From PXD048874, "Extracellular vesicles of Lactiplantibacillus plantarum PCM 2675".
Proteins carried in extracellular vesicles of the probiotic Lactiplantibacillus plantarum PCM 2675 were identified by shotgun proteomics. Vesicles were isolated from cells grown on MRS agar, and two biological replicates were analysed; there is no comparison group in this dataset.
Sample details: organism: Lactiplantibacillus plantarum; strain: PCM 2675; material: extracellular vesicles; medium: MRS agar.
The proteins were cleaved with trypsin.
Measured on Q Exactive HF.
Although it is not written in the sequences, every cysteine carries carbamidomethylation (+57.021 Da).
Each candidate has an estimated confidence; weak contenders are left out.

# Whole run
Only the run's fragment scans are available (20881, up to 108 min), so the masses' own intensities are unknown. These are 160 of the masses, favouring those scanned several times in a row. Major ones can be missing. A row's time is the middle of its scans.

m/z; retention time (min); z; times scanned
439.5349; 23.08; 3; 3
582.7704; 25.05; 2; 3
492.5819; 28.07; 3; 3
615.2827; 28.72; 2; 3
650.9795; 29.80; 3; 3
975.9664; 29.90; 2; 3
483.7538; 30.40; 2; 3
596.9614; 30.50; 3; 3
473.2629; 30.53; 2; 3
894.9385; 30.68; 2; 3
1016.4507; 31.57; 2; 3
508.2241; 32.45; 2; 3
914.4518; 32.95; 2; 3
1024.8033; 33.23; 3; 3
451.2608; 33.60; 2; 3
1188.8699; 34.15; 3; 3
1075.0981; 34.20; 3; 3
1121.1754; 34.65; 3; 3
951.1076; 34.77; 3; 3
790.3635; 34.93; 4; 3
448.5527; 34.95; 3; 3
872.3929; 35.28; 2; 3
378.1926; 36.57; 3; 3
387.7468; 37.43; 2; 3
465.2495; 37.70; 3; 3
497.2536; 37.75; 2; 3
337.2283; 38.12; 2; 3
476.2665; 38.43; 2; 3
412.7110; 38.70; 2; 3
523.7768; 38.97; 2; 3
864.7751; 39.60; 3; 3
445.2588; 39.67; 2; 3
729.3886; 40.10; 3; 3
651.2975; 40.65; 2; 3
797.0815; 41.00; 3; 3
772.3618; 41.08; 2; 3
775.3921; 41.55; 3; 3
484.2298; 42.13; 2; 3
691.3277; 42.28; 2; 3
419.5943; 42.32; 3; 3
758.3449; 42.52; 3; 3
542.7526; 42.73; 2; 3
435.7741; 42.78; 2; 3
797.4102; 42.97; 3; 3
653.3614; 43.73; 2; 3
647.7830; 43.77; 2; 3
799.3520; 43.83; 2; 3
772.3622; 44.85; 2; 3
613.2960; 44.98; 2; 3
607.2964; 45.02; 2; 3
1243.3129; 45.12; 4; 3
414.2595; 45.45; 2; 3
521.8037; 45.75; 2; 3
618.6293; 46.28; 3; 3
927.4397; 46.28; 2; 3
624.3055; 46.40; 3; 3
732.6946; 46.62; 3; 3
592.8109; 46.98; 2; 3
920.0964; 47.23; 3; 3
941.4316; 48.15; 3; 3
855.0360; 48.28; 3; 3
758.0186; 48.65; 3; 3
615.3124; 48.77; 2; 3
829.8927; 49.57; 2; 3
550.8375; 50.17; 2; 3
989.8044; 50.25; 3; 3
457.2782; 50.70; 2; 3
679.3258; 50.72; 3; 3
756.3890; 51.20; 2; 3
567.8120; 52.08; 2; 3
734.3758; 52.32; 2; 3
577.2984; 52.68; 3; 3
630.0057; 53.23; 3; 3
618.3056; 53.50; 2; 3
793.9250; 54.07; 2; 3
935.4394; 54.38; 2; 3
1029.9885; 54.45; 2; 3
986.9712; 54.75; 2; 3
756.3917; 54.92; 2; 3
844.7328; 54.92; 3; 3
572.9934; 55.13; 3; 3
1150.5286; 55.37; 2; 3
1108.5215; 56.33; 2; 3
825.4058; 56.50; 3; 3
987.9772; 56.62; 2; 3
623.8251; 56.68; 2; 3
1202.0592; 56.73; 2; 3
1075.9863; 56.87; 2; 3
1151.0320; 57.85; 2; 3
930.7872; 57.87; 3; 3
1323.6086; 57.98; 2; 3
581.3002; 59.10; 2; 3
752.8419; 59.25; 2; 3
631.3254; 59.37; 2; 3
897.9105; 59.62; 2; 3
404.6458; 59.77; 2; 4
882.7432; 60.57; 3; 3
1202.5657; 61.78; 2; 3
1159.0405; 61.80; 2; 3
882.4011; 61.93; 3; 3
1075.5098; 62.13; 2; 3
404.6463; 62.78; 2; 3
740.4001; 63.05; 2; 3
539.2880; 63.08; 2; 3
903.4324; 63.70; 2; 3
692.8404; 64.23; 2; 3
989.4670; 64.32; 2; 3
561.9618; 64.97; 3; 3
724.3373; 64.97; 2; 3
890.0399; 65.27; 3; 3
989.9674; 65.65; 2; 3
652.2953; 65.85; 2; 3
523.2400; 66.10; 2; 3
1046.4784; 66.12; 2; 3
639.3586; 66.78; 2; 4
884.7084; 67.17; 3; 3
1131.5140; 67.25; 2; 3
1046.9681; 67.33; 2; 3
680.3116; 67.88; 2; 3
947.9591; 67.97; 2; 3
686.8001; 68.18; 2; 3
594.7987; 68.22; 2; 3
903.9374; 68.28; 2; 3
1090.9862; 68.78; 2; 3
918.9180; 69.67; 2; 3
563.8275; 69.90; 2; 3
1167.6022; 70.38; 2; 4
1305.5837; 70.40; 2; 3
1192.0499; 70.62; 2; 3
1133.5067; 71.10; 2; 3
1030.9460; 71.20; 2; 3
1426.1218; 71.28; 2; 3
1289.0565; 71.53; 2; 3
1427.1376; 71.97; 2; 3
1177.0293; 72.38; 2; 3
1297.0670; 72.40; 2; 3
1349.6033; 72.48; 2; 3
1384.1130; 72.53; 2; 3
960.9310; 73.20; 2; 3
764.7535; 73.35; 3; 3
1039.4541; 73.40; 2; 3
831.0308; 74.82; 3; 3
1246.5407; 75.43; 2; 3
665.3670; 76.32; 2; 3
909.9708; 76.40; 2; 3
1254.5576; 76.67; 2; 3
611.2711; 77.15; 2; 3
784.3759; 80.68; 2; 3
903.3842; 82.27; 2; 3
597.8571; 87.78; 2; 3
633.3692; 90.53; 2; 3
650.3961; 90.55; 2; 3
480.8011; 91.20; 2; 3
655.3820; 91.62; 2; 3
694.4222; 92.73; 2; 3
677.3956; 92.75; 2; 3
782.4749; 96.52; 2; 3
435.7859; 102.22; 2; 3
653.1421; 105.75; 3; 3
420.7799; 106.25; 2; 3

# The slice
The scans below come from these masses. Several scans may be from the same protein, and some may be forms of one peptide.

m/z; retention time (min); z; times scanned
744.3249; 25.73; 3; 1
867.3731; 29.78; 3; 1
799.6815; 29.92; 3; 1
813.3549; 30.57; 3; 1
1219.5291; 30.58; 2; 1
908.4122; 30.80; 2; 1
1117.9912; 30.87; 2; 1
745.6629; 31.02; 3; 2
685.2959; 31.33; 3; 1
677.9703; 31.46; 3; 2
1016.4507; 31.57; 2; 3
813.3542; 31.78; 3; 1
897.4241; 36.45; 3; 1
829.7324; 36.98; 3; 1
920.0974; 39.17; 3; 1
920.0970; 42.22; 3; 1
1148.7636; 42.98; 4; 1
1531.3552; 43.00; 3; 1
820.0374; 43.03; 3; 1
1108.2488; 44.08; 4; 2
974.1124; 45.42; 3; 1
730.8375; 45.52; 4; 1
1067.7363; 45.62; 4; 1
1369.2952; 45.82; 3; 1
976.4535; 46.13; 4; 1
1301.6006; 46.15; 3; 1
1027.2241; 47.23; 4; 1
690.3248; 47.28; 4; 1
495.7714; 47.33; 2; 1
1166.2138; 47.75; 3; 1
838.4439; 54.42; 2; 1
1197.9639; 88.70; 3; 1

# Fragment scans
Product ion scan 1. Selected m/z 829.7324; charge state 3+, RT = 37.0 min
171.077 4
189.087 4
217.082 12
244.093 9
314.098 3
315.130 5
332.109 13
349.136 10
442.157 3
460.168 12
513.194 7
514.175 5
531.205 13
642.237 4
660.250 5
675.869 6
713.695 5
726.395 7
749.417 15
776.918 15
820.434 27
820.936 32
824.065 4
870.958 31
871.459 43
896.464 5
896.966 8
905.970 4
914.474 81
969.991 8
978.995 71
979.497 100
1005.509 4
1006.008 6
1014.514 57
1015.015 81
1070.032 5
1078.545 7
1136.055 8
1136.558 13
Hits:
1. TDDQAESTSTTTATTSATSRVTVR (90%)
Annotation: 189.087 a2, 217.082 b2, 244.093 int(DQ), 314.098 b3-18, 315.130 int(DQA), 332.109 b3, 442.157 b4-18, 460.168 b4, 513.194 b5-18, 514.175 b5-17, 531.205 b5, 642.237 b6-18, 660.250 b6, 675.869 y13^2, 726.395 y14^2, 776.918 y15^2, 820.434 y16^2, 820.936 y16^2 iso1, 870.958 y17^2, 871.459 y17^2 iso1, 914.474 y18^2, 969.991 y19-18^2, 978.995 y19^2, 979.497 y19^2 iso1, 1005.509 y20-18^2, 1006.008 y20-17^2, 1014.514 y20^2, 1015.015 y20^2 iso1, 1070.032 y21-17^2, 1078.545 y21^2, 1136.055 y22^2, 1136.558 y22^2 iso1

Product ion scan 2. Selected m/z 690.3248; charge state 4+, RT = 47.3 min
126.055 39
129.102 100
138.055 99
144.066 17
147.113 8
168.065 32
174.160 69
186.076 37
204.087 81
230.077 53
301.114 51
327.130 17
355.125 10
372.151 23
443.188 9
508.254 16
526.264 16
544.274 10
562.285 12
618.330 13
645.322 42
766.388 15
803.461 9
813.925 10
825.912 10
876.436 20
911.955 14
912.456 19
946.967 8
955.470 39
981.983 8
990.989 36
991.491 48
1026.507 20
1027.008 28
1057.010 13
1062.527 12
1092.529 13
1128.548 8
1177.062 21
Hits: unidentified

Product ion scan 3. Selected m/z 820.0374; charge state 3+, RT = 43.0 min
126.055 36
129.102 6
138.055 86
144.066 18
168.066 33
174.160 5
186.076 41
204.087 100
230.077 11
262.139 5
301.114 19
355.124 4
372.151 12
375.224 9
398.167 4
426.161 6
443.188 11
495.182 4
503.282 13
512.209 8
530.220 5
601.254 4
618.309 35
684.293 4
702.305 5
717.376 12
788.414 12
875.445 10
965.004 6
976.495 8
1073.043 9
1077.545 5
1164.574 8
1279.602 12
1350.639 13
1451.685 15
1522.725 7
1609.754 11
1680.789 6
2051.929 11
Hits:
1. DNAAASATADSTTSAVDQLDK with O-linked sugar of composition HexNAc2 (+406.159 Da) (unlocalised) (90%)
Annotation: 129.102 y1-18, 138.055 oxonium HexNAc fragment, 144.066 oxonium HexNAc fragment, 168.066 oxonium HexNAc-2H2O, 186.076 oxonium HexNAc-H2O, 204.087 oxonium HexNAc, 230.077 b2, 262.139 y2, 301.114 b3, 355.124 b4-17, 372.151 b4, 375.224 y3, 426.161 b5-17, 443.188 b5, 503.282 y4, 512.209 b6-18, 530.220 b6, 601.254 b7, 618.309 y5, 684.293 b8-18, 702.305 b8, 717.376 y6, 788.414 y7, 875.445 y8, 976.495 y9, 1077.545 y10, 1164.574 y11, 1279.602 y12, 1350.639 y13, 1451.685 y14, 1522.725 y15, 1609.754 y16, 1680.789 y17, 2051.929 Y0

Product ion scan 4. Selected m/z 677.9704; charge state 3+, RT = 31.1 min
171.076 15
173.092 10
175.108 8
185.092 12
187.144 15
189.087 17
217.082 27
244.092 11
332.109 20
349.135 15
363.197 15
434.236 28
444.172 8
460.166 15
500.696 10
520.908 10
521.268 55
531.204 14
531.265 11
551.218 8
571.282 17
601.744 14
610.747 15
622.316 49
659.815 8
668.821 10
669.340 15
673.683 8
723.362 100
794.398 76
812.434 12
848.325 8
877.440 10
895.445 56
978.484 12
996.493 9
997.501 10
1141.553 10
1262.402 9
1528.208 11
Against scan 1, this peptide measures about 455.29 Da lighter. Recurring here: scan 1's b2, b3, b4 and b5.
Hits:
1. TDDQAESTSTTTATTSATSR (99%)
Annotation: 173.092 int(TA), 189.087 a2, 217.082 b2, 244.092 int(DQ), 332.109 b3, 363.197 y3, 434.236 y4, 444.172 int(DQAE), 460.166 b4, 521.268 y5, 531.204 b5, 622.316 y6, 723.362 y7, 794.398 y8, 848.325 b8, 877.440 y9-18, 895.445 y9, 978.484 y10-18, 996.493 y10, 997.501 y10 iso1

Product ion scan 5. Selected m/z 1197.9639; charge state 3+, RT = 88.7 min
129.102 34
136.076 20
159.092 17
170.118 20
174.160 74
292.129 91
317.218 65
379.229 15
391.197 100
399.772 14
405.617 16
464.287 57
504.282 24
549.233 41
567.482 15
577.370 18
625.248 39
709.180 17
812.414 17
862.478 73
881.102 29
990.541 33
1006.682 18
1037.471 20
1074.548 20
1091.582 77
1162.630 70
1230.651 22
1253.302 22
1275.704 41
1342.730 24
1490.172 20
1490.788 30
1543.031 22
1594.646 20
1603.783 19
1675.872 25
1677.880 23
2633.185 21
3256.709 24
Hits:
1. YQVLPSVTAAQAILESGWGQSQLATQGNNLFGIK with an M+2 precursor (90%)
Annotation: 129.102 y1-18, 136.076 imm(Y), 159.092 imm(W), 292.129 b2, 317.218 y3, 391.197 b3, 464.287 y4, 504.282 b4, 577.370 y5, 862.478 y8, 990.541 y9, 1074.548 y10-17, 1091.582 y10, 1162.630 y11, 1275.704 y12, 1342.730 b13, 1490.788 y14, 1675.872 y16

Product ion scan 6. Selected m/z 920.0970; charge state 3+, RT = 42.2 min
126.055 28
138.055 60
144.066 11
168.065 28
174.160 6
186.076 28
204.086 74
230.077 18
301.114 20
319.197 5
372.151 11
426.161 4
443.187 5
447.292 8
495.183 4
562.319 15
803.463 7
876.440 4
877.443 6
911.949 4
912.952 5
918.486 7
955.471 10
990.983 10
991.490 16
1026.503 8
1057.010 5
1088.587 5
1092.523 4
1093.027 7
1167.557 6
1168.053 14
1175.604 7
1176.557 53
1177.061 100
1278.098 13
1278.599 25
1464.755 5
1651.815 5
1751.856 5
Hits:
1. DNAAASATADSTTSAVDQLDKTAK + O-linked sugar of composition HexNAc2 (+406.159 Da) (site open) (90%)
Annotation: 138.055 oxonium HexNAc fragment, 144.066 oxonium HexNAc fragment, 168.065 oxonium HexNAc-2H2O, 186.076 oxonium HexNAc-H2O, 204.086 oxonium HexNAc, 230.077 b2, 301.114 b3, 319.197 y3, 372.151 b4, 426.161 b5-17, 443.187 b5, 447.292 y4, 562.319 y5, 803.463 y7, 876.440 y17^2, 911.949 y18^2, 918.486 y8, 955.471 y19^2, 990.983 y20^2, 991.490 y20^2 iso1, 1026.503 y21^2, 1088.587 y10, 1176.557 Y0^2, 1177.061 Y0^2 iso1, 1278.098 Y1^2, 1278.599 Y1^2 iso1, 1464.755 y14, 1751.856 y17

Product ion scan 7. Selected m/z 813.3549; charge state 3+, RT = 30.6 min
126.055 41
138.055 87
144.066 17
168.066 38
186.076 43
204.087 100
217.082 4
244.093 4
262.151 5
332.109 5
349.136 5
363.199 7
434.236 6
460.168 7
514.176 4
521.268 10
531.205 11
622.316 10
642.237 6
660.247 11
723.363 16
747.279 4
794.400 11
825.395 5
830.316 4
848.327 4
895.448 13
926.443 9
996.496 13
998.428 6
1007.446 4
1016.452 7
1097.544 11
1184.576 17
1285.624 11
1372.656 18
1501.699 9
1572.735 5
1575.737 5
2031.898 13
Hits:
1. TDDQAESTSTTTATTSATSR with O-linked sugar of composition HexNAc2 (+406.159 Da); the site is not settled (90%)
Annotation: 138.055 oxonium HexNAc fragment, 144.066 oxonium HexNAc fragment, 168.066 oxonium HexNAc-2H2O, 186.076 oxonium HexNAc-H2O, 204.087 oxonium HexNAc, 217.082 b2, 244.093 int(DQ), 262.151 y2, 332.109 b3, 363.199 y3, 434.236 y4, 460.168 b4, 514.176 b5-17, 521.268 y5, 531.205 b5, 622.316 y6, 642.237 b6-18, 660.247 b6, 723.363 y7, 747.279 b7, 794.400 y8, 830.316 b8-18, 848.327 b8, 895.448 y9, 996.496 y10, 1016.452 Y0^2, 1097.544 y11, 1184.576 y12, 1285.624 y13, 1372.656 y14, 1501.699 y15, 1572.735 y16, 2031.898 Y0

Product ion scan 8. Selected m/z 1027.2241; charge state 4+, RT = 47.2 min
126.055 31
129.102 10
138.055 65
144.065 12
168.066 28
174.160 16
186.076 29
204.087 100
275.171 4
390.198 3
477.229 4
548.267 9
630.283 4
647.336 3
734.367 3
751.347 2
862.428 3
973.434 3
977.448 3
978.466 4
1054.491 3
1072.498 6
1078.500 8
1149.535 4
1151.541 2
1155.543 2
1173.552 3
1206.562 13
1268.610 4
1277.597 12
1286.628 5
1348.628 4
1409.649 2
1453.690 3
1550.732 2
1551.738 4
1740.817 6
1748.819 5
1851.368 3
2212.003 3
Hits:
1. GNSAASAASQQVTLSAGSQTETTAAGATDQSVASDGAK + O-linked sugar of composition HexNAc3 (+609.238 Da) (site open) (90%)
Annotation: 129.102 y1-18, 138.055 oxonium HexNAc fragment, 144.065 oxonium HexNAc fragment, 168.066 oxonium HexNAc-2H2O, 186.076 oxonium HexNAc-H2O, 204.087 oxonium HexNAc, 275.171 y3, 390.198 y4, 477.229 y5, 548.267 y6, 630.283 b8, 647.336 y7, 734.367 y8, 862.428 y9, 973.434 b11, 977.448 y10, 1054.491 b12-18, 1072.498 b12, 1078.500 y11, 1149.535 y12, 1155.543 b13-18, 1173.552 b13, 1206.562 y13, 1268.610 b14-18, 1277.597 y14, 1286.628 b14, 1348.628 y15, 1550.732 y17, 1551.738 y17 iso1, 1748.819 Y0^2

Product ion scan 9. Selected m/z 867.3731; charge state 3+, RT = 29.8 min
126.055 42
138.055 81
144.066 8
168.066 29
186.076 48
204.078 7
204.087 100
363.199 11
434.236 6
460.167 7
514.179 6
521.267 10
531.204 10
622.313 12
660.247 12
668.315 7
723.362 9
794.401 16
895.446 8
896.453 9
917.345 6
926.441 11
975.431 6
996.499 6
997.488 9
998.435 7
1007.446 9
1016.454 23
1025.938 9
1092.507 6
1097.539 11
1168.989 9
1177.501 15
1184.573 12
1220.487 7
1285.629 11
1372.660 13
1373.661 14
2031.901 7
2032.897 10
Hits:
1. TDDQAESTSTTTATTSATSR with O-linked sugar of composition HexNAc2Hex1 (+568.212 Da); the site is not settled (90%)
Annotation: 138.055 oxonium HexNAc fragment, 144.066 oxonium HexNAc fragment, 168.066 oxonium HexNAc-2H2O, 186.076 oxonium HexNAc-H2O, 204.087 oxonium HexNAc, 363.199 y3, 434.236 y4, 460.167 b4, 514.179 b5-17, 521.267 y5, 531.204 b5, 622.313 y6, 660.247 b6, 723.362 y7, 794.401 y8, 895.446 y9, 896.453 y9 iso1, 917.345 b9-18, 996.499 y10, 1016.454 Y0^2, 1097.539 y11, 1184.573 y12, 1220.487 b12-18, 1285.629 y13, 1372.660 y14, 1373.661 y14 iso1, 2031.901 Y0, 2032.897 Y0 iso1

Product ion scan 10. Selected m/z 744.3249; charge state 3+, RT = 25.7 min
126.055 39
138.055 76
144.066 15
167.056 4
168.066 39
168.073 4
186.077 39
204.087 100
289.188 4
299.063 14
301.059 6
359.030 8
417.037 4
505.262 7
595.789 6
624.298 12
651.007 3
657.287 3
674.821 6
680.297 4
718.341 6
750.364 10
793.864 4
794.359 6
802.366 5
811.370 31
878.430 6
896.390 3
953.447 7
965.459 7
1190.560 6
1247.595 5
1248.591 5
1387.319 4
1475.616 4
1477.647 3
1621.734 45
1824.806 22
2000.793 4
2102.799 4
Hits:
1. ADSTGPQSQSSASEAAK plus O-linked sugar of composition HexNAc3 (+609.238 Da), site not determined (90%)
Annotation: 138.055 oxonium HexNAc fragment, 144.066 oxonium HexNAc fragment, 168.066 oxonium HexNAc-2H2O, 186.077 oxonium HexNAc-H2O, 204.087 oxonium HexNAc, 289.188 y3, 505.262 y5, 595.789 y12^2, 624.298 y13^2, 657.287 b7, 674.821 y14^2, 718.341 y15^2, 750.364 y8, 811.370 Y0^2, 878.430 y9, 965.459 y10, 1190.560 y12, 1247.595 y13, 1248.591 y13 iso1, 1475.616 b16, 1621.734 Y0, 1824.806 Y1

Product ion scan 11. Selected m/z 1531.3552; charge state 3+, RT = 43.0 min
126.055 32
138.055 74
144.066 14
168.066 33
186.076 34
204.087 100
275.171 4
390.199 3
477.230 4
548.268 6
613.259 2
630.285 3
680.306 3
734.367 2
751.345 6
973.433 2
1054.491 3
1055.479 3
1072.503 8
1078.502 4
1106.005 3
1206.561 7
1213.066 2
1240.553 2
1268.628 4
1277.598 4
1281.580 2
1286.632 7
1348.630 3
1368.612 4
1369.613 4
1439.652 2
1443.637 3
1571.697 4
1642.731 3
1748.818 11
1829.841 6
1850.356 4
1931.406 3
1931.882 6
Hits: unassigned

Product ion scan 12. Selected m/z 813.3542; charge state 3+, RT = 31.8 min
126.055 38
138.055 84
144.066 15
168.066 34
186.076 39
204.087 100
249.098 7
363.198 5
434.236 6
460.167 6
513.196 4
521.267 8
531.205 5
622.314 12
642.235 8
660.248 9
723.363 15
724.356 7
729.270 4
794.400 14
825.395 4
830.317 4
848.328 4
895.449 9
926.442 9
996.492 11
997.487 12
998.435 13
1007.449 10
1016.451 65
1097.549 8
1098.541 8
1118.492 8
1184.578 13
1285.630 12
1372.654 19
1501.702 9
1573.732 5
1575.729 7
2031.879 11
Hits:
1. TDDQAESTSTTTATTSATSR + O-linked sugar of composition HexNAc2 (+406.159 Da) (site open) (90%)
Annotation: 138.055 oxonium HexNAc fragment, 144.066 oxonium HexNAc fragment, 168.066 oxonium HexNAc-2H2O, 186.076 oxonium HexNAc-H2O, 204.087 oxonium HexNAc, 363.198 y3, 434.236 y4, 460.167 b4, 513.196 b5-18, 521.267 y5, 531.205 b5, 622.314 y6, 642.235 b6-18, 660.248 b6, 723.363 y7, 729.270 b7-18, 794.400 y8, 830.317 b8-18, 848.328 b8, 895.449 y9, 996.492 y10, 997.487 y10 iso1, 1016.451 Y0^2, 1097.549 y11, 1184.578 y12, 1285.630 y13, 1372.654 y14, 1501.702 y15, 2031.879 Y0

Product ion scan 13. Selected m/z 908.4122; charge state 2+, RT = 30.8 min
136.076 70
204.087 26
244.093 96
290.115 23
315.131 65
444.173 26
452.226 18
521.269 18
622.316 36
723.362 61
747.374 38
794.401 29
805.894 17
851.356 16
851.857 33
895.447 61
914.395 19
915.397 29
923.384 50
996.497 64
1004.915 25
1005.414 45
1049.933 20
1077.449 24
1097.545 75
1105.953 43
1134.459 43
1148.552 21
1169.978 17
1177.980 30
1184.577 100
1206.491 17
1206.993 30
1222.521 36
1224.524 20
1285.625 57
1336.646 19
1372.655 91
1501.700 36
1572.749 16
Relative to scan 4, the neutral mass is about 216.08 Da lighter. Shared peaks include that scan's y5, y6, y7, y8, y9 and y10. Moved by the same mass: scan 4's b4 to 244.093 (b2 here), b5 to 315.131 (b3 here).
Hits:
1. DQAESTSTTTATTSATSR (99%)
Annotation: 244.093 b2, 315.131 b3, 444.173 b4, 521.269 y5, 622.316 y6, 723.362 y7, 794.401 y8, 895.447 y9, 996.497 y10, 1097.545 y11, 1184.577 y12, 1285.625 y13, 1372.655 y14, 1501.700 y15, 1572.749 y16

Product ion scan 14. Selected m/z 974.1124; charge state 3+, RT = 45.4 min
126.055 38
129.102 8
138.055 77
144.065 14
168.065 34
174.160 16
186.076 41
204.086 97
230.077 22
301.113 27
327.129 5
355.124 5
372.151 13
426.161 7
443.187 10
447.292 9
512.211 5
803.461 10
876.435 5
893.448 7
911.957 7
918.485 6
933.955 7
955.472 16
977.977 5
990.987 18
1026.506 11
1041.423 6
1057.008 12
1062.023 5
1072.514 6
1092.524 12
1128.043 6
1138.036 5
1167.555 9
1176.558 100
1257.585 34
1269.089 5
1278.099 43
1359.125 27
Hits: no confident match

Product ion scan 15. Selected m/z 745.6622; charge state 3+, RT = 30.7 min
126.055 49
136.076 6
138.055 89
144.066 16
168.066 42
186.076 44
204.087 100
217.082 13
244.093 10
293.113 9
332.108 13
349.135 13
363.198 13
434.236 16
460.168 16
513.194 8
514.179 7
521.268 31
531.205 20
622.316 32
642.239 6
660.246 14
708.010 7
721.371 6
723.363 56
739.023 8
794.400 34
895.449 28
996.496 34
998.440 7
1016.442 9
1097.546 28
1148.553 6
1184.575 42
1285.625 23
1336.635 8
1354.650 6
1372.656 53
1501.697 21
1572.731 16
Hits: unknown

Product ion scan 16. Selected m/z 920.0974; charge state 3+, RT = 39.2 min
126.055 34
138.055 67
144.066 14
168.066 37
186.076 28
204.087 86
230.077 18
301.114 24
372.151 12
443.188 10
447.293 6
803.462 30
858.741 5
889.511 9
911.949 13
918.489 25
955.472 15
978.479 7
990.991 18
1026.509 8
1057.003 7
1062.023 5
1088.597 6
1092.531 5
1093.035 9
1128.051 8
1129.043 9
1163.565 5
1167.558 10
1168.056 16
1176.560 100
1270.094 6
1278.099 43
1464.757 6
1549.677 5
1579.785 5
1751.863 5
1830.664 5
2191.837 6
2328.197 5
Hits:
1. DNAAASATADSTTSAVDQLDKTAK plus O-linked sugar of composition HexNAc2 (+406.159 Da), site not determined (90%)
Annotation: 138.055 oxonium HexNAc fragment, 144.066 oxonium HexNAc fragment, 168.066 oxonium HexNAc-2H2O, 186.076 oxonium HexNAc-H2O, 204.087 oxonium HexNAc, 230.077 b2, 301.114 b3, 372.151 b4, 443.188 b5, 447.293 y4, 803.462 y7, 911.949 y18^2, 918.489 y8, 955.472 y19^2, 990.991 y20^2, 1026.509 y21^2, 1062.023 y22^2, 1088.597 y10, 1176.560 Y0^2, 1278.099 Y1^2, 1464.757 y14, 1579.785 y15, 1751.863 y17

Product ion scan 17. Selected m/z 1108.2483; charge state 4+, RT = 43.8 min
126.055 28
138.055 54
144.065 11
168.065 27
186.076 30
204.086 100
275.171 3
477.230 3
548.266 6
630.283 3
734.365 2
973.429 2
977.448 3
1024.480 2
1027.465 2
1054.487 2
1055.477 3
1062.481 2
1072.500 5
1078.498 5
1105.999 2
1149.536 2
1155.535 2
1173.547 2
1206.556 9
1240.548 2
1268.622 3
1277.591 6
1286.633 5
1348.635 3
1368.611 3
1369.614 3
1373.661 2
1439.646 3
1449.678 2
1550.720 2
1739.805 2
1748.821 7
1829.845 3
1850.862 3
Hits:
1. GNSAASAASQQVTLSAGSQTETTAAGATDQSVASDGAK plus O-linked sugar of composition HexNAc3Hex2 (+933.344 Da), site not determined (90%)
Annotation: 138.055 oxonium HexNAc fragment, 144.065 oxonium HexNAc fragment, 168.065 oxonium HexNAc-2H2O, 186.076 oxonium HexNAc-H2O, 204.086 oxonium HexNAc, 275.171 y3, 477.230 y5, 548.266 y6, 630.283 b8, 734.365 y8, 973.429 b11, 977.448 y10, 1054.487 b12-18, 1055.477 b12-17, 1062.481 y23^2, 1072.500 b12, 1078.498 y11, 1105.999 y24^2, 1149.536 y12, 1155.535 b13-18, 1173.547 b13, 1206.556 y13, 1268.622 b14-18, 1277.591 y14, 1286.633 b14, 1348.635 y15, 1373.661 b15, 1449.678 y16, 1550.720 y17, 1748.821 Y0^2

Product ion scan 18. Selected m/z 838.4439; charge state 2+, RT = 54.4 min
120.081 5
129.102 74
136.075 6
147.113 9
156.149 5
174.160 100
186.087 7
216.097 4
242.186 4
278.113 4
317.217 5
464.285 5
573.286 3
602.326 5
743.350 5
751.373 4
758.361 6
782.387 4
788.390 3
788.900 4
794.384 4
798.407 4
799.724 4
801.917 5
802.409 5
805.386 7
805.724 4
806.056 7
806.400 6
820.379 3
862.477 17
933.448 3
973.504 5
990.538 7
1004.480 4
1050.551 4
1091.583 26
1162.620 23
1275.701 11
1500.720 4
Hits:
1. GQSQLATQGNNLFGIK (99%)
Annotation: 120.081 imm(F), 129.102 y1-18, 147.113 y1, 186.087 b2, 242.186 y2-18, 317.217 y3, 464.285 y4, 862.477 y8, 973.504 y9-17, 990.538 y9, 1091.583 y10, 1162.620 y11, 1275.701 y12

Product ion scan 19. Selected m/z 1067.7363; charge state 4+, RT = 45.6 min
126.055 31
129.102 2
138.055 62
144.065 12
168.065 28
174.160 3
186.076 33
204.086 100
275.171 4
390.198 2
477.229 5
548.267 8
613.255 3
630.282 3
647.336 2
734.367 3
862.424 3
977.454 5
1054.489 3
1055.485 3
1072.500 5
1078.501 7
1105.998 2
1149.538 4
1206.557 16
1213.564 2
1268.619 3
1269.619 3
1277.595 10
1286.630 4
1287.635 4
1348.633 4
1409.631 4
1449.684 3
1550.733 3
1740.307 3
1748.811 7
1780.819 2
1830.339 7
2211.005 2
Hits:
1. GNSAASAASQQVTLSAGSQTETTAAGATDQSVASDGAK and O-linked sugar of composition HexNAc3Hex1 (+771.291 Da), position not fixed by the fragments (90%)
Annotation: 129.102 y1-18, 138.055 oxonium HexNAc fragment, 144.065 oxonium HexNAc fragment, 168.065 oxonium HexNAc-2H2O, 186.076 oxonium HexNAc-H2O, 204.086 oxonium HexNAc, 275.171 y3, 390.198 y4, 477.229 y5, 548.267 y6, 613.255 b8-17, 630.282 b8, 647.336 y7, 734.367 y8, 862.424 y9, 977.454 y10, 1054.489 b12-18, 1055.485 b12-18 iso1, 1072.500 b12, 1078.501 y11, 1105.998 y24^2, 1149.538 y12, 1206.557 y13, 1268.619 b14-18, 1269.619 b14-18 iso1, 1277.595 y14, 1286.630 b14, 1287.635 b14 iso1, 1348.633 y15, 1449.684 y16, 1550.733 y17, 1748.811 Y0^2, 1780.819 y19, 2211.005 y24

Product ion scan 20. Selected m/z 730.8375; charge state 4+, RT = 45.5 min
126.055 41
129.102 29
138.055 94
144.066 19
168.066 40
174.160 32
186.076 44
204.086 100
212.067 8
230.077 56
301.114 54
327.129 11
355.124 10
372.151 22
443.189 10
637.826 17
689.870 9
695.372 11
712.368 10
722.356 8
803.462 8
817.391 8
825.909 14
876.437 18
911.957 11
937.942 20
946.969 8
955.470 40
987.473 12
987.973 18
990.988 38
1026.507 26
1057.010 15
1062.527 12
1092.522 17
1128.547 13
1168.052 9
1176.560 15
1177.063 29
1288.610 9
Hits: unidentified

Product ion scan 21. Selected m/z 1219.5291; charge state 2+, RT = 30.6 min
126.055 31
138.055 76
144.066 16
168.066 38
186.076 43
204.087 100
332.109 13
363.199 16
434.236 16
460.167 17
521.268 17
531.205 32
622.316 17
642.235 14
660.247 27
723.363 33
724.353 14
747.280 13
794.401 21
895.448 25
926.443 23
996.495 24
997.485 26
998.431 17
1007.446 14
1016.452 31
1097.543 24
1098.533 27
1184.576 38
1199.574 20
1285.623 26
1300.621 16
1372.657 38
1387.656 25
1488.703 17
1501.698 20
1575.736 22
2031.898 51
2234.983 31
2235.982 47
Hits:
1. TDDQAESTSTTTATTSATSR, carrying O-linked sugar of composition HexNAc2 (+406.159 Da) at an undetermined site (90%)
Annotation: 138.055 oxonium HexNAc fragment, 144.066 oxonium HexNAc fragment, 168.066 oxonium HexNAc-2H2O, 186.076 oxonium HexNAc-H2O, 204.087 oxonium HexNAc, 332.109 b3, 363.199 y3, 434.236 y4, 460.167 b4, 521.268 y5, 531.205 b5, 622.316 y6, 642.235 b6-18, 660.247 b6, 723.363 y7, 747.280 b7, 794.401 y8, 895.448 y9, 996.495 y10, 1016.452 Y0^2, 1097.543 y11, 1184.576 y12, 1285.623 y13, 1372.657 y14, 1501.698 y15, 2031.898 Y0, 2234.983 Y1, 2235.982 Y1 iso1

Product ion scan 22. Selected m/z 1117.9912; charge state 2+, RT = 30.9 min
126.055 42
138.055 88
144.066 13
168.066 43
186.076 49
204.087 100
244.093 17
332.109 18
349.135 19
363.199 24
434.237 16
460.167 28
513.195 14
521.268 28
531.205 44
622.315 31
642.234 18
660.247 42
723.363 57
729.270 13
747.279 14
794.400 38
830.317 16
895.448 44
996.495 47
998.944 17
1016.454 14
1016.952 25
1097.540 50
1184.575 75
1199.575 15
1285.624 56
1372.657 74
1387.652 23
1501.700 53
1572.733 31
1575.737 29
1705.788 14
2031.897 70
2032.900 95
Hits:
1. TDDQAESTSTTTATTSATSR with O-linked sugar of composition HexNAc1 (+203.079 Da) (unlocalised) (90%)
Annotation: 138.055 oxonium HexNAc fragment, 144.066 oxonium HexNAc fragment, 168.066 oxonium HexNAc-2H2O, 186.076 oxonium HexNAc-H2O, 204.087 oxonium HexNAc, 244.093 int(DQ), 332.109 b3, 363.199 y3, 434.237 y4, 460.167 b4, 513.195 b5-18, 521.268 y5, 531.205 b5, 622.315 y6, 642.234 b6-18, 660.247 b6, 723.363 y7, 729.270 b7-18, 747.279 b7, 794.400 y8, 830.317 b8-18, 895.448 y9, 996.495 y10, 1016.454 Y0^2, 1016.952 Y0^2 iso1, 1097.540 y11, 1184.575 y12, 1285.624 y13, 1372.657 y14, 1501.700 y15, 1572.733 y16, 2031.897 Y0, 2032.900 Y0 iso1

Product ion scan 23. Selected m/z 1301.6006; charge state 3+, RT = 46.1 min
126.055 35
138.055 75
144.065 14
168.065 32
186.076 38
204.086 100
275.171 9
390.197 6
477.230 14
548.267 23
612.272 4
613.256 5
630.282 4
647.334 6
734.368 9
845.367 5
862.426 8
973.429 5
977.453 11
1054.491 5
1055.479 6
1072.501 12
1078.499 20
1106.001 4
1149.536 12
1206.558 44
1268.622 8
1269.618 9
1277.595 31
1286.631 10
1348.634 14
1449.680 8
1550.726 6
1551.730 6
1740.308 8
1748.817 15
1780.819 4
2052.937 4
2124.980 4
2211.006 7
Hits:
1. GNSAASAASQQVTLSAGSQTETTAAGATDQSVASDGAK plus O-linked sugar of composition HexNAc2 (+406.159 Da), site not determined (90%)
Annotation: 138.055 oxonium HexNAc fragment, 144.065 oxonium HexNAc fragment, 168.065 oxonium HexNAc-2H2O, 186.076 oxonium HexNAc-H2O, 204.086 oxonium HexNAc, 275.171 y3, 390.197 y4, 477.230 y5, 548.267 y6, 612.272 b8-18, 613.256 b8-17, 630.282 b8, 647.334 y7, 734.368 y8, 845.367 b10, 862.426 y9, 973.429 b11, 977.453 y10, 1054.491 b12-18, 1055.479 b12-17, 1072.501 b12, 1078.499 y11, 1106.001 y24^2, 1149.536 y12, 1206.558 y13, 1268.622 b14-18, 1269.618 b14-18 iso1, 1277.595 y14, 1286.631 b14, 1348.634 y15, 1449.680 y16, 1550.726 y17, 1551.730 y17 iso1, 1748.817 Y0^2, 1780.819 y19, 2052.937 y22, 2211.006 y24

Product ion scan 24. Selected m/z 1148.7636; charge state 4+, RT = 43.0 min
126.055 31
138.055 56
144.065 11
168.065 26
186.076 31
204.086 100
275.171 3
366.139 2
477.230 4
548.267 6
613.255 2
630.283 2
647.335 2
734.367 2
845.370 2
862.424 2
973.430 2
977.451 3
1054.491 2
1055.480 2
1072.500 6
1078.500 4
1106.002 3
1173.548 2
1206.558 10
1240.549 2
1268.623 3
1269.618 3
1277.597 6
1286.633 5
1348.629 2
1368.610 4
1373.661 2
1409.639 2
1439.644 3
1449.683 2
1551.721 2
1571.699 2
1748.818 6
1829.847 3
Hits:
1. GNSAASAASQQVTLSAGSQTETTAAGATDQSVASDGAK plus O-linked sugar of composition HexNAc3Hex3 (+1095.397 Da), site not determined (90%)
Annotation: 138.055 oxonium HexNAc fragment, 144.065 oxonium HexNAc fragment, 168.065 oxonium HexNAc-2H2O, 186.076 oxonium HexNAc-H2O, 204.086 oxonium HexNAc, 275.171 y3, 366.139 oxonium HexHexNAc, 477.230 y5, 548.267 y6, 613.255 b8-17, 630.283 b8, 647.335 y7, 734.367 y8, 845.370 b10, 862.424 y9, 973.430 b11, 977.451 y10, 1054.491 b12-18, 1055.480 b12-17, 1072.500 b12, 1078.500 y11, 1106.002 y24^2, 1173.548 b13, 1206.558 y13, 1268.623 b14-18, 1269.618 b14-18 iso1, 1277.597 y14, 1286.633 b14, 1348.629 y15, 1373.661 b15, 1449.683 y16, 1748.818 Y0^2

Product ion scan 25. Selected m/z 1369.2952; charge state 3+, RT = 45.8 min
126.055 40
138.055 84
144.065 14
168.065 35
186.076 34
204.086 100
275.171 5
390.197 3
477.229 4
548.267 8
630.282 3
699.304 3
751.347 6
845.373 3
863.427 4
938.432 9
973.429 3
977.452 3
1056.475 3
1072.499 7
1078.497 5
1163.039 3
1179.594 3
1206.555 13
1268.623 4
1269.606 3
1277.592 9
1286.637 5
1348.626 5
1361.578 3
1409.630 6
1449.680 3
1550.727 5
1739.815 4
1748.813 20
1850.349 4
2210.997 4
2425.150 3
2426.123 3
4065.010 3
Hits:
1. GNSAASAASQQVTLSAGSQTETTAAGATDQSVASDGAK with O-linked sugar of composition HexNAc3 (+609.238 Da) (unlocalised) (90%)
Annotation: 138.055 oxonium HexNAc fragment, 144.065 oxonium HexNAc fragment, 168.065 oxonium HexNAc-2H2O, 186.076 oxonium HexNAc-H2O, 204.086 oxonium HexNAc, 275.171 y3, 390.197 y4, 477.229 y5, 548.267 y6, 630.282 b8, 699.304 b9-18, 845.373 b10, 973.429 b11, 977.452 y10, 1072.499 b12, 1078.497 y11, 1206.555 y13, 1268.623 b14-18, 1269.606 b14-17, 1277.592 y14, 1286.637 b14, 1348.626 y15, 1449.680 y16, 1550.727 y17, 1748.813 Y0^2, 1850.349 Y1^2, 2210.997 y24

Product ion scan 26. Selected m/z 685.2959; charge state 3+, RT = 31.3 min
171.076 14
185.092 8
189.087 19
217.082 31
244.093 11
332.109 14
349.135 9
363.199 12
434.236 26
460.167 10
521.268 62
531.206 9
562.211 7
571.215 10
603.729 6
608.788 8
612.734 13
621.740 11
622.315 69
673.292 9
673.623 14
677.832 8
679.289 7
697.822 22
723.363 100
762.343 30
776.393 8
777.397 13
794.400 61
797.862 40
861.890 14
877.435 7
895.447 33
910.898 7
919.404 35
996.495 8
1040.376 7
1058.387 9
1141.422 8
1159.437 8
Relative to scan 4, the neutral mass is about 21.98 Da heavier. Shared peaks include that scan's y3, y4, y5, y6, y7, y8, y9 and y10.
Hits:
1. TDDQAESTSTTTATTSATSR and a sodium ion in place of a proton (+21.982 Da), position not fixed by the fragments (90%)
Annotation: 189.087 a2, 217.082 b2, 244.093 int(DQ), 332.109 b3, 363.199 y3, 434.236 y4, 460.167 b4, 521.268 y5, 531.206 b5, 622.315 y6, 677.832 y14-18^2, 679.289 precursor-18^3, 723.363 y7, 762.343 y15^2, 776.393 y8-18, 794.400 y8, 797.862 y16^2, 861.890 y17^2, 877.435 y9-18, 895.447 y9, 910.898 y18-17^2, 919.404 y18^2, 996.495 y10, 1040.376 b10-18, 1058.387 b10, 1141.422 b11-18, 1159.437 b11

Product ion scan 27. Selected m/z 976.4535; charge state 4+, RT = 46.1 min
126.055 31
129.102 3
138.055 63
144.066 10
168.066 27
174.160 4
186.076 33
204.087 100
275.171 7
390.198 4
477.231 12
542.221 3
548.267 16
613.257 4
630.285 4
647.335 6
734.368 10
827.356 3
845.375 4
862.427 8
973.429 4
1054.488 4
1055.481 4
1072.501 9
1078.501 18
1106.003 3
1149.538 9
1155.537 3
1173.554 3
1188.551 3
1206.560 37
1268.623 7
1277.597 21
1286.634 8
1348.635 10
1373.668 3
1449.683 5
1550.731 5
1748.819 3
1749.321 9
Hits:
1. GNSAASAASQQVTLSAGSQTETTAAGATDQSVASDGAK plus O-linked sugar of composition HexNAc2 (+406.159 Da), site not determined (90%)
Annotation: 129.102 y1-18, 138.055 oxonium HexNAc fragment, 144.066 oxonium HexNAc fragment, 168.066 oxonium HexNAc-2H2O, 186.076 oxonium HexNAc-H2O, 204.087 oxonium HexNAc, 275.171 y3, 390.198 y4, 477.231 y5, 542.221 b7-17, 548.267 y6, 613.257 b8-17, 630.285 b8, 647.335 y7, 734.368 y8, 845.375 b10, 862.427 y9, 973.429 b11, 1054.488 b12-18, 1055.481 b12-17, 1072.501 b12, 1078.501 y11, 1106.003 y24^2, 1149.538 y12, 1155.537 b13-18, 1173.554 b13, 1188.551 y13-18, 1206.560 y13, 1268.623 b14-18, 1277.597 y14, 1286.634 b14, 1348.635 y15, 1373.668 b15, 1449.683 y16, 1550.731 y17, 1748.819 Y0^2, 1749.321 Y0^2 iso1

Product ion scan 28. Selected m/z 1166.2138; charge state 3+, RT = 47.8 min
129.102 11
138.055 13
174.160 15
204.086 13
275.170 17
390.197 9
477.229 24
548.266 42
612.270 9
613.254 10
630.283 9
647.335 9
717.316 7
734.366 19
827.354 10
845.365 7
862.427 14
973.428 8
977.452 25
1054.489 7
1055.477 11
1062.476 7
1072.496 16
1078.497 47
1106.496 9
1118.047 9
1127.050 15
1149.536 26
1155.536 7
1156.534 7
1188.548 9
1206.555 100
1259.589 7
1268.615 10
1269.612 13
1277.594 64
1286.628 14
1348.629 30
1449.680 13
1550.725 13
Hits:
1. GNSAASAASQQVTLSAGSQTETTAAGATDQSVASDGAK (99%)
Annotation: 129.102 y1-18, 275.170 y3, 390.197 y4, 477.229 y5, 548.266 y6, 612.270 b8-18, 613.254 b8-17, 630.283 b8, 647.335 y7, 717.316 b9, 734.366 y8, 827.354 b10-18, 845.365 b10, 862.427 y9, 973.428 b11, 977.452 y10, 1054.489 b12-18, 1055.477 b12-17, 1062.476 y23^2, 1072.496 b12, 1078.497 y11, 1149.536 y12, 1155.536 b13-18, 1156.534 b13-18 iso1, 1188.548 y13-18, 1206.555 y13, 1259.589 y14-18, 1268.615 b14-18, 1269.612 b14-17, 1277.594 y14, 1286.628 b14, 1348.629 y15, 1449.680 y16, 1550.725 y17

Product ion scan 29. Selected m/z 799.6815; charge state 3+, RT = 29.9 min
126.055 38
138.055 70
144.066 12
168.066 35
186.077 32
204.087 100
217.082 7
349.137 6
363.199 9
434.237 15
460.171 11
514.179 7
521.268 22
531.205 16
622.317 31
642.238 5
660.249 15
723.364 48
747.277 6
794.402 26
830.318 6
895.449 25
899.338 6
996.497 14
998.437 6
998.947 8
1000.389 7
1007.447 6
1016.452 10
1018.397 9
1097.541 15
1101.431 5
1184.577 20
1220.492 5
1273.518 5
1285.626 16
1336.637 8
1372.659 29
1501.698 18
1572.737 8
Hits:
1. TDDQAESTSTTTATTSATSR plus O-linked sugar of composition HexNAc1Hex1 (+365.132 Da), site not determined (90%)
Annotation: 138.055 oxonium HexNAc fragment, 144.066 oxonium HexNAc fragment, 168.066 oxonium HexNAc-2H2O, 186.077 oxonium HexNAc-H2O, 204.087 oxonium HexNAc, 217.082 b2, 363.199 y3, 434.237 y4, 460.171 b4, 514.179 b5-17, 521.268 y5, 531.205 b5, 622.317 y6, 642.238 b6-18, 660.249 b6, 723.364 y7, 747.277 b7, 794.402 y8, 830.318 b8-18, 895.449 y9, 996.497 y10, 1016.452 Y0^2, 1018.397 b10-18, 1097.541 y11, 1184.577 y12, 1220.492 b12-18, 1285.626 y13, 1372.659 y14, 1501.698 y15, 1572.737 y16

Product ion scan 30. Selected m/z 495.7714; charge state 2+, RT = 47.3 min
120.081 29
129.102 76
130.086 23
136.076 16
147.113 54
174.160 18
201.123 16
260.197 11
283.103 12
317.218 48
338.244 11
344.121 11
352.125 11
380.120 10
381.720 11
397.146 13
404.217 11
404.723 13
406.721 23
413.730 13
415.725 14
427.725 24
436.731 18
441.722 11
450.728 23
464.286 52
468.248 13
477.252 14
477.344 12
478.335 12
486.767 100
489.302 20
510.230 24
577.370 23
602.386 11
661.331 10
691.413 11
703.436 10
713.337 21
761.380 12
Against scan 18, the neutral mass is about 685.34 Da lighter. Recurring here: that scan's y1, y3 and y4.
Hits:
1. QGNNLFGIK (99%)
Annotation: 120.081 imm(F), 129.102 y1-18, 130.086 y1-17, 147.113 y1, 260.197 y2, 283.103 b3-17, 317.218 y3, 397.146 b4-17, 464.286 y4, 486.767 precursor-18^2, 510.230 b5-17, 577.370 y5, 691.413 y6, 713.337 b7-18

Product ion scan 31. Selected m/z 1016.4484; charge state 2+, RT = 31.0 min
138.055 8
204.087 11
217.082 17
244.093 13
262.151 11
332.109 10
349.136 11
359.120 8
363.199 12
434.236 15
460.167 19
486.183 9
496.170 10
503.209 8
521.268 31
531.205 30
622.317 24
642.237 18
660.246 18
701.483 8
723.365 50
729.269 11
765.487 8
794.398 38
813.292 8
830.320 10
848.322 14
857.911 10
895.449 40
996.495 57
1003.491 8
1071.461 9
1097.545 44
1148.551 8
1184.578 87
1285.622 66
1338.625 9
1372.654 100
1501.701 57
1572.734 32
The same neutral mass as scan 4, at another charge and at about the same time. The peaks in common include scan 4's y3, y4, y5, y6, y7, y8, y9 and y10.
Hits:
1. TDDQAESTSTTTATTSATSR (99%)
Annotation: 217.082 b2, 244.093 int(DQ), 262.151 y2, 332.109 b3, 359.120 int(DDQ), 363.199 y3, 434.236 y4, 460.167 b4, 503.209 a5, 521.268 y5, 531.205 b5, 622.317 y6, 642.237 b6-18, 660.246 b6, 723.365 y7, 729.269 b7-18, 794.398 y8, 830.320 b8-18, 848.322 b8, 895.449 y9, 996.495 y10, 1097.545 y11, 1184.578 y12, 1285.622 y13, 1372.654 y14, 1501.701 y15, 1572.734 y16

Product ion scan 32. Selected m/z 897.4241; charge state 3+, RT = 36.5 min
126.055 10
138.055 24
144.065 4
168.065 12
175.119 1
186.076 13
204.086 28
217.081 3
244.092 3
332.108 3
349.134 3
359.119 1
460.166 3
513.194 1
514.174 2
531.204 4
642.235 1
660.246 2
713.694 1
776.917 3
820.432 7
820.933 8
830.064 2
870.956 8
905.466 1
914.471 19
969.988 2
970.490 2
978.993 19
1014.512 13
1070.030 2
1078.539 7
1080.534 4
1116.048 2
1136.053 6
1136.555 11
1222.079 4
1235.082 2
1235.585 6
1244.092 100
Hits: no peptide assigned

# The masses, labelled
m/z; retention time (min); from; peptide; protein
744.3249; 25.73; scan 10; ADSTGPQSQSSASEAAK with O-linked sugar of composition HexNAc3 (+609.238 Da); the site is not settled; a variant or close relative of SH3 domain-containing protein (A0AAX1KBQ8)
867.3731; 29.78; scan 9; TDDQAESTSTTTATTSATSR and O-linked sugar of composition HexNAc2Hex1 (+568.212 Da), position not fixed by the fragments; a variant or close relative of SH3 domain-containing protein (A0AAX1KBQ8)
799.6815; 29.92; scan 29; TDDQAESTSTTTATTSATSR, carrying O-linked sugar of composition HexNAc1Hex1 (+365.132 Da) at an undetermined site; a variant or close relative of SH3 domain-containing protein (A0AAX1KBQ8)
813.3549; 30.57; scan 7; TDDQAESTSTTTATTSATSR, carrying O-linked sugar of composition HexNAc2 (+406.159 Da) at an undetermined site; a variant or close relative of SH3 domain-containing protein (A0AAX1KBQ8)
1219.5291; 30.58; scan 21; TDDQAESTSTTTATTSATSR with O-linked sugar of composition HexNAc2 (+406.159 Da); the site is not settled; a variant or close relative of SH3 domain-containing protein (A0AAX1KBQ8)
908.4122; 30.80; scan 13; DQAESTSTTTATTSATSR; a variant or close relative of SH3 domain-containing protein (A0AAX1KBQ8)
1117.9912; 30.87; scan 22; TDDQAESTSTTTATTSATSR, carrying O-linked sugar of composition HexNAc1 (+203.079 Da) at an undetermined site; a variant or close relative of SH3 domain-containing protein (A0AAX1KBQ8)
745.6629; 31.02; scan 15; unknown; -
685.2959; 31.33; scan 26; TDDQAESTSTTTATTSATSR with a sodium ion in place of a proton (+21.982 Da) (unlocalised); a variant or close relative of SH3 domain-containing protein (A0AAX1KBQ8)
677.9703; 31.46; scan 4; TDDQAESTSTTTATTSATSR; a variant or close relative of SH3 domain-containing protein (A0AAX1KBQ8)
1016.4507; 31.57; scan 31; TDDQAESTSTTTATTSATSR; a variant or close relative of SH3 domain-containing protein (A0AAX1KBQ8)
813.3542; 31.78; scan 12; TDDQAESTSTTTATTSATSR, carrying O-linked sugar of composition HexNAc2 (+406.159 Da) at an undetermined site; a variant or close relative of SH3 domain-containing protein (A0AAX1KBQ8)
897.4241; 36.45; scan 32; unknown; -
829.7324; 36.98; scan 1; TDDQAESTSTTTATTSATSRVTVR; a variant or close relative of SH3 domain-containing protein (A0AAX1KBQ8)
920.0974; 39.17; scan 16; DNAAASATADSTTSAVDQLDKTAK with O-linked sugar of composition HexNAc2 (+406.159 Da); the site is not settled; SH3 domain-containing protein (A0AAX1KBQ8)
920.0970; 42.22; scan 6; DNAAASATADSTTSAVDQLDKTAK, carrying O-linked sugar of composition HexNAc2 (+406.159 Da) at an undetermined site; SH3 domain-containing protein (A0AAX1KBQ8)
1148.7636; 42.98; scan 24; GNSAASAASQQVTLSAGSQTETTAAGATDQSVASDGAK with O-linked sugar of composition HexNAc3Hex3 (+1095.397 Da); the site is not settled; SH3 domain-containing protein (A0AAX1KBQ8)
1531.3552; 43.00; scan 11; unknown; -
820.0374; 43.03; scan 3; DNAAASATADSTTSAVDQLDK plus O-linked sugar of composition HexNAc2 (+406.159 Da), site not determined; SH3 domain-containing protein (A0AAX1KBQ8)
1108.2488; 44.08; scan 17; GNSAASAASQQVTLSAGSQTETTAAGATDQSVASDGAK with O-linked sugar of composition HexNAc3Hex2 (+933.344 Da); the site is not settled; SH3 domain-containing protein (A0AAX1KBQ8)
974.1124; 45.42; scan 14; unknown; -
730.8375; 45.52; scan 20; unknown; -
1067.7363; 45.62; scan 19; GNSAASAASQQVTLSAGSQTETTAAGATDQSVASDGAK + O-linked sugar of composition HexNAc3Hex1 (+771.291 Da) (site open); SH3 domain-containing protein (A0AAX1KBQ8)
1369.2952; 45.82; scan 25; GNSAASAASQQVTLSAGSQTETTAAGATDQSVASDGAK and O-linked sugar of composition HexNAc3 (+609.238 Da), position not fixed by the fragments; SH3 domain-containing protein (A0AAX1KBQ8)
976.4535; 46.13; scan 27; GNSAASAASQQVTLSAGSQTETTAAGATDQSVASDGAK with O-linked sugar of composition HexNAc2 (+406.159 Da) (unlocalised); SH3 domain-containing protein (A0AAX1KBQ8)
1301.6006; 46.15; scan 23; GNSAASAASQQVTLSAGSQTETTAAGATDQSVASDGAK + O-linked sugar of composition HexNAc2 (+406.159 Da) (site open); SH3 domain-containing protein (A0AAX1KBQ8)
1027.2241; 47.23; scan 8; GNSAASAASQQVTLSAGSQTETTAAGATDQSVASDGAK and O-linked sugar of composition HexNAc3 (+609.238 Da), position not fixed by the fragments; SH3 domain-containing protein (A0AAX1KBQ8)
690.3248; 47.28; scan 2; unknown; -
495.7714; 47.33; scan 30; QGNNLFGIK; a variant or close relative of SH3 domain-containing protein (A0AAX1KBQ8)
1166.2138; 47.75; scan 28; GNSAASAASQQVTLSAGSQTETTAAGATDQSVASDGAK; SH3 domain-containing protein (A0AAX1KBQ8)
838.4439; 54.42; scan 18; GQSQLATQGNNLFGIK; a variant or close relative of SH3 domain-containing protein (A0AAX1KBQ8)
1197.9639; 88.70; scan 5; YQVLPSVTAAQAILESGWGQSQLATQGNNLFGIK with an M+2 precursor; a variant or close relative of SH3 domain-containing protein (A0AAX1KBQ8)

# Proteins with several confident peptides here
- Scans 1, 3, 4, 5, 6, 7, 8, 9, 10, 12, 13, 16, 17, 18, 19, 21, 22, 23, 24, 25, 26, 27, 28, 29, 30 and 31: 10 peptides of SH3 domain-containing protein (JH395_04225, A0AAX1KBQ8, Lactiplantibacillus plantarum) or of its close relatives.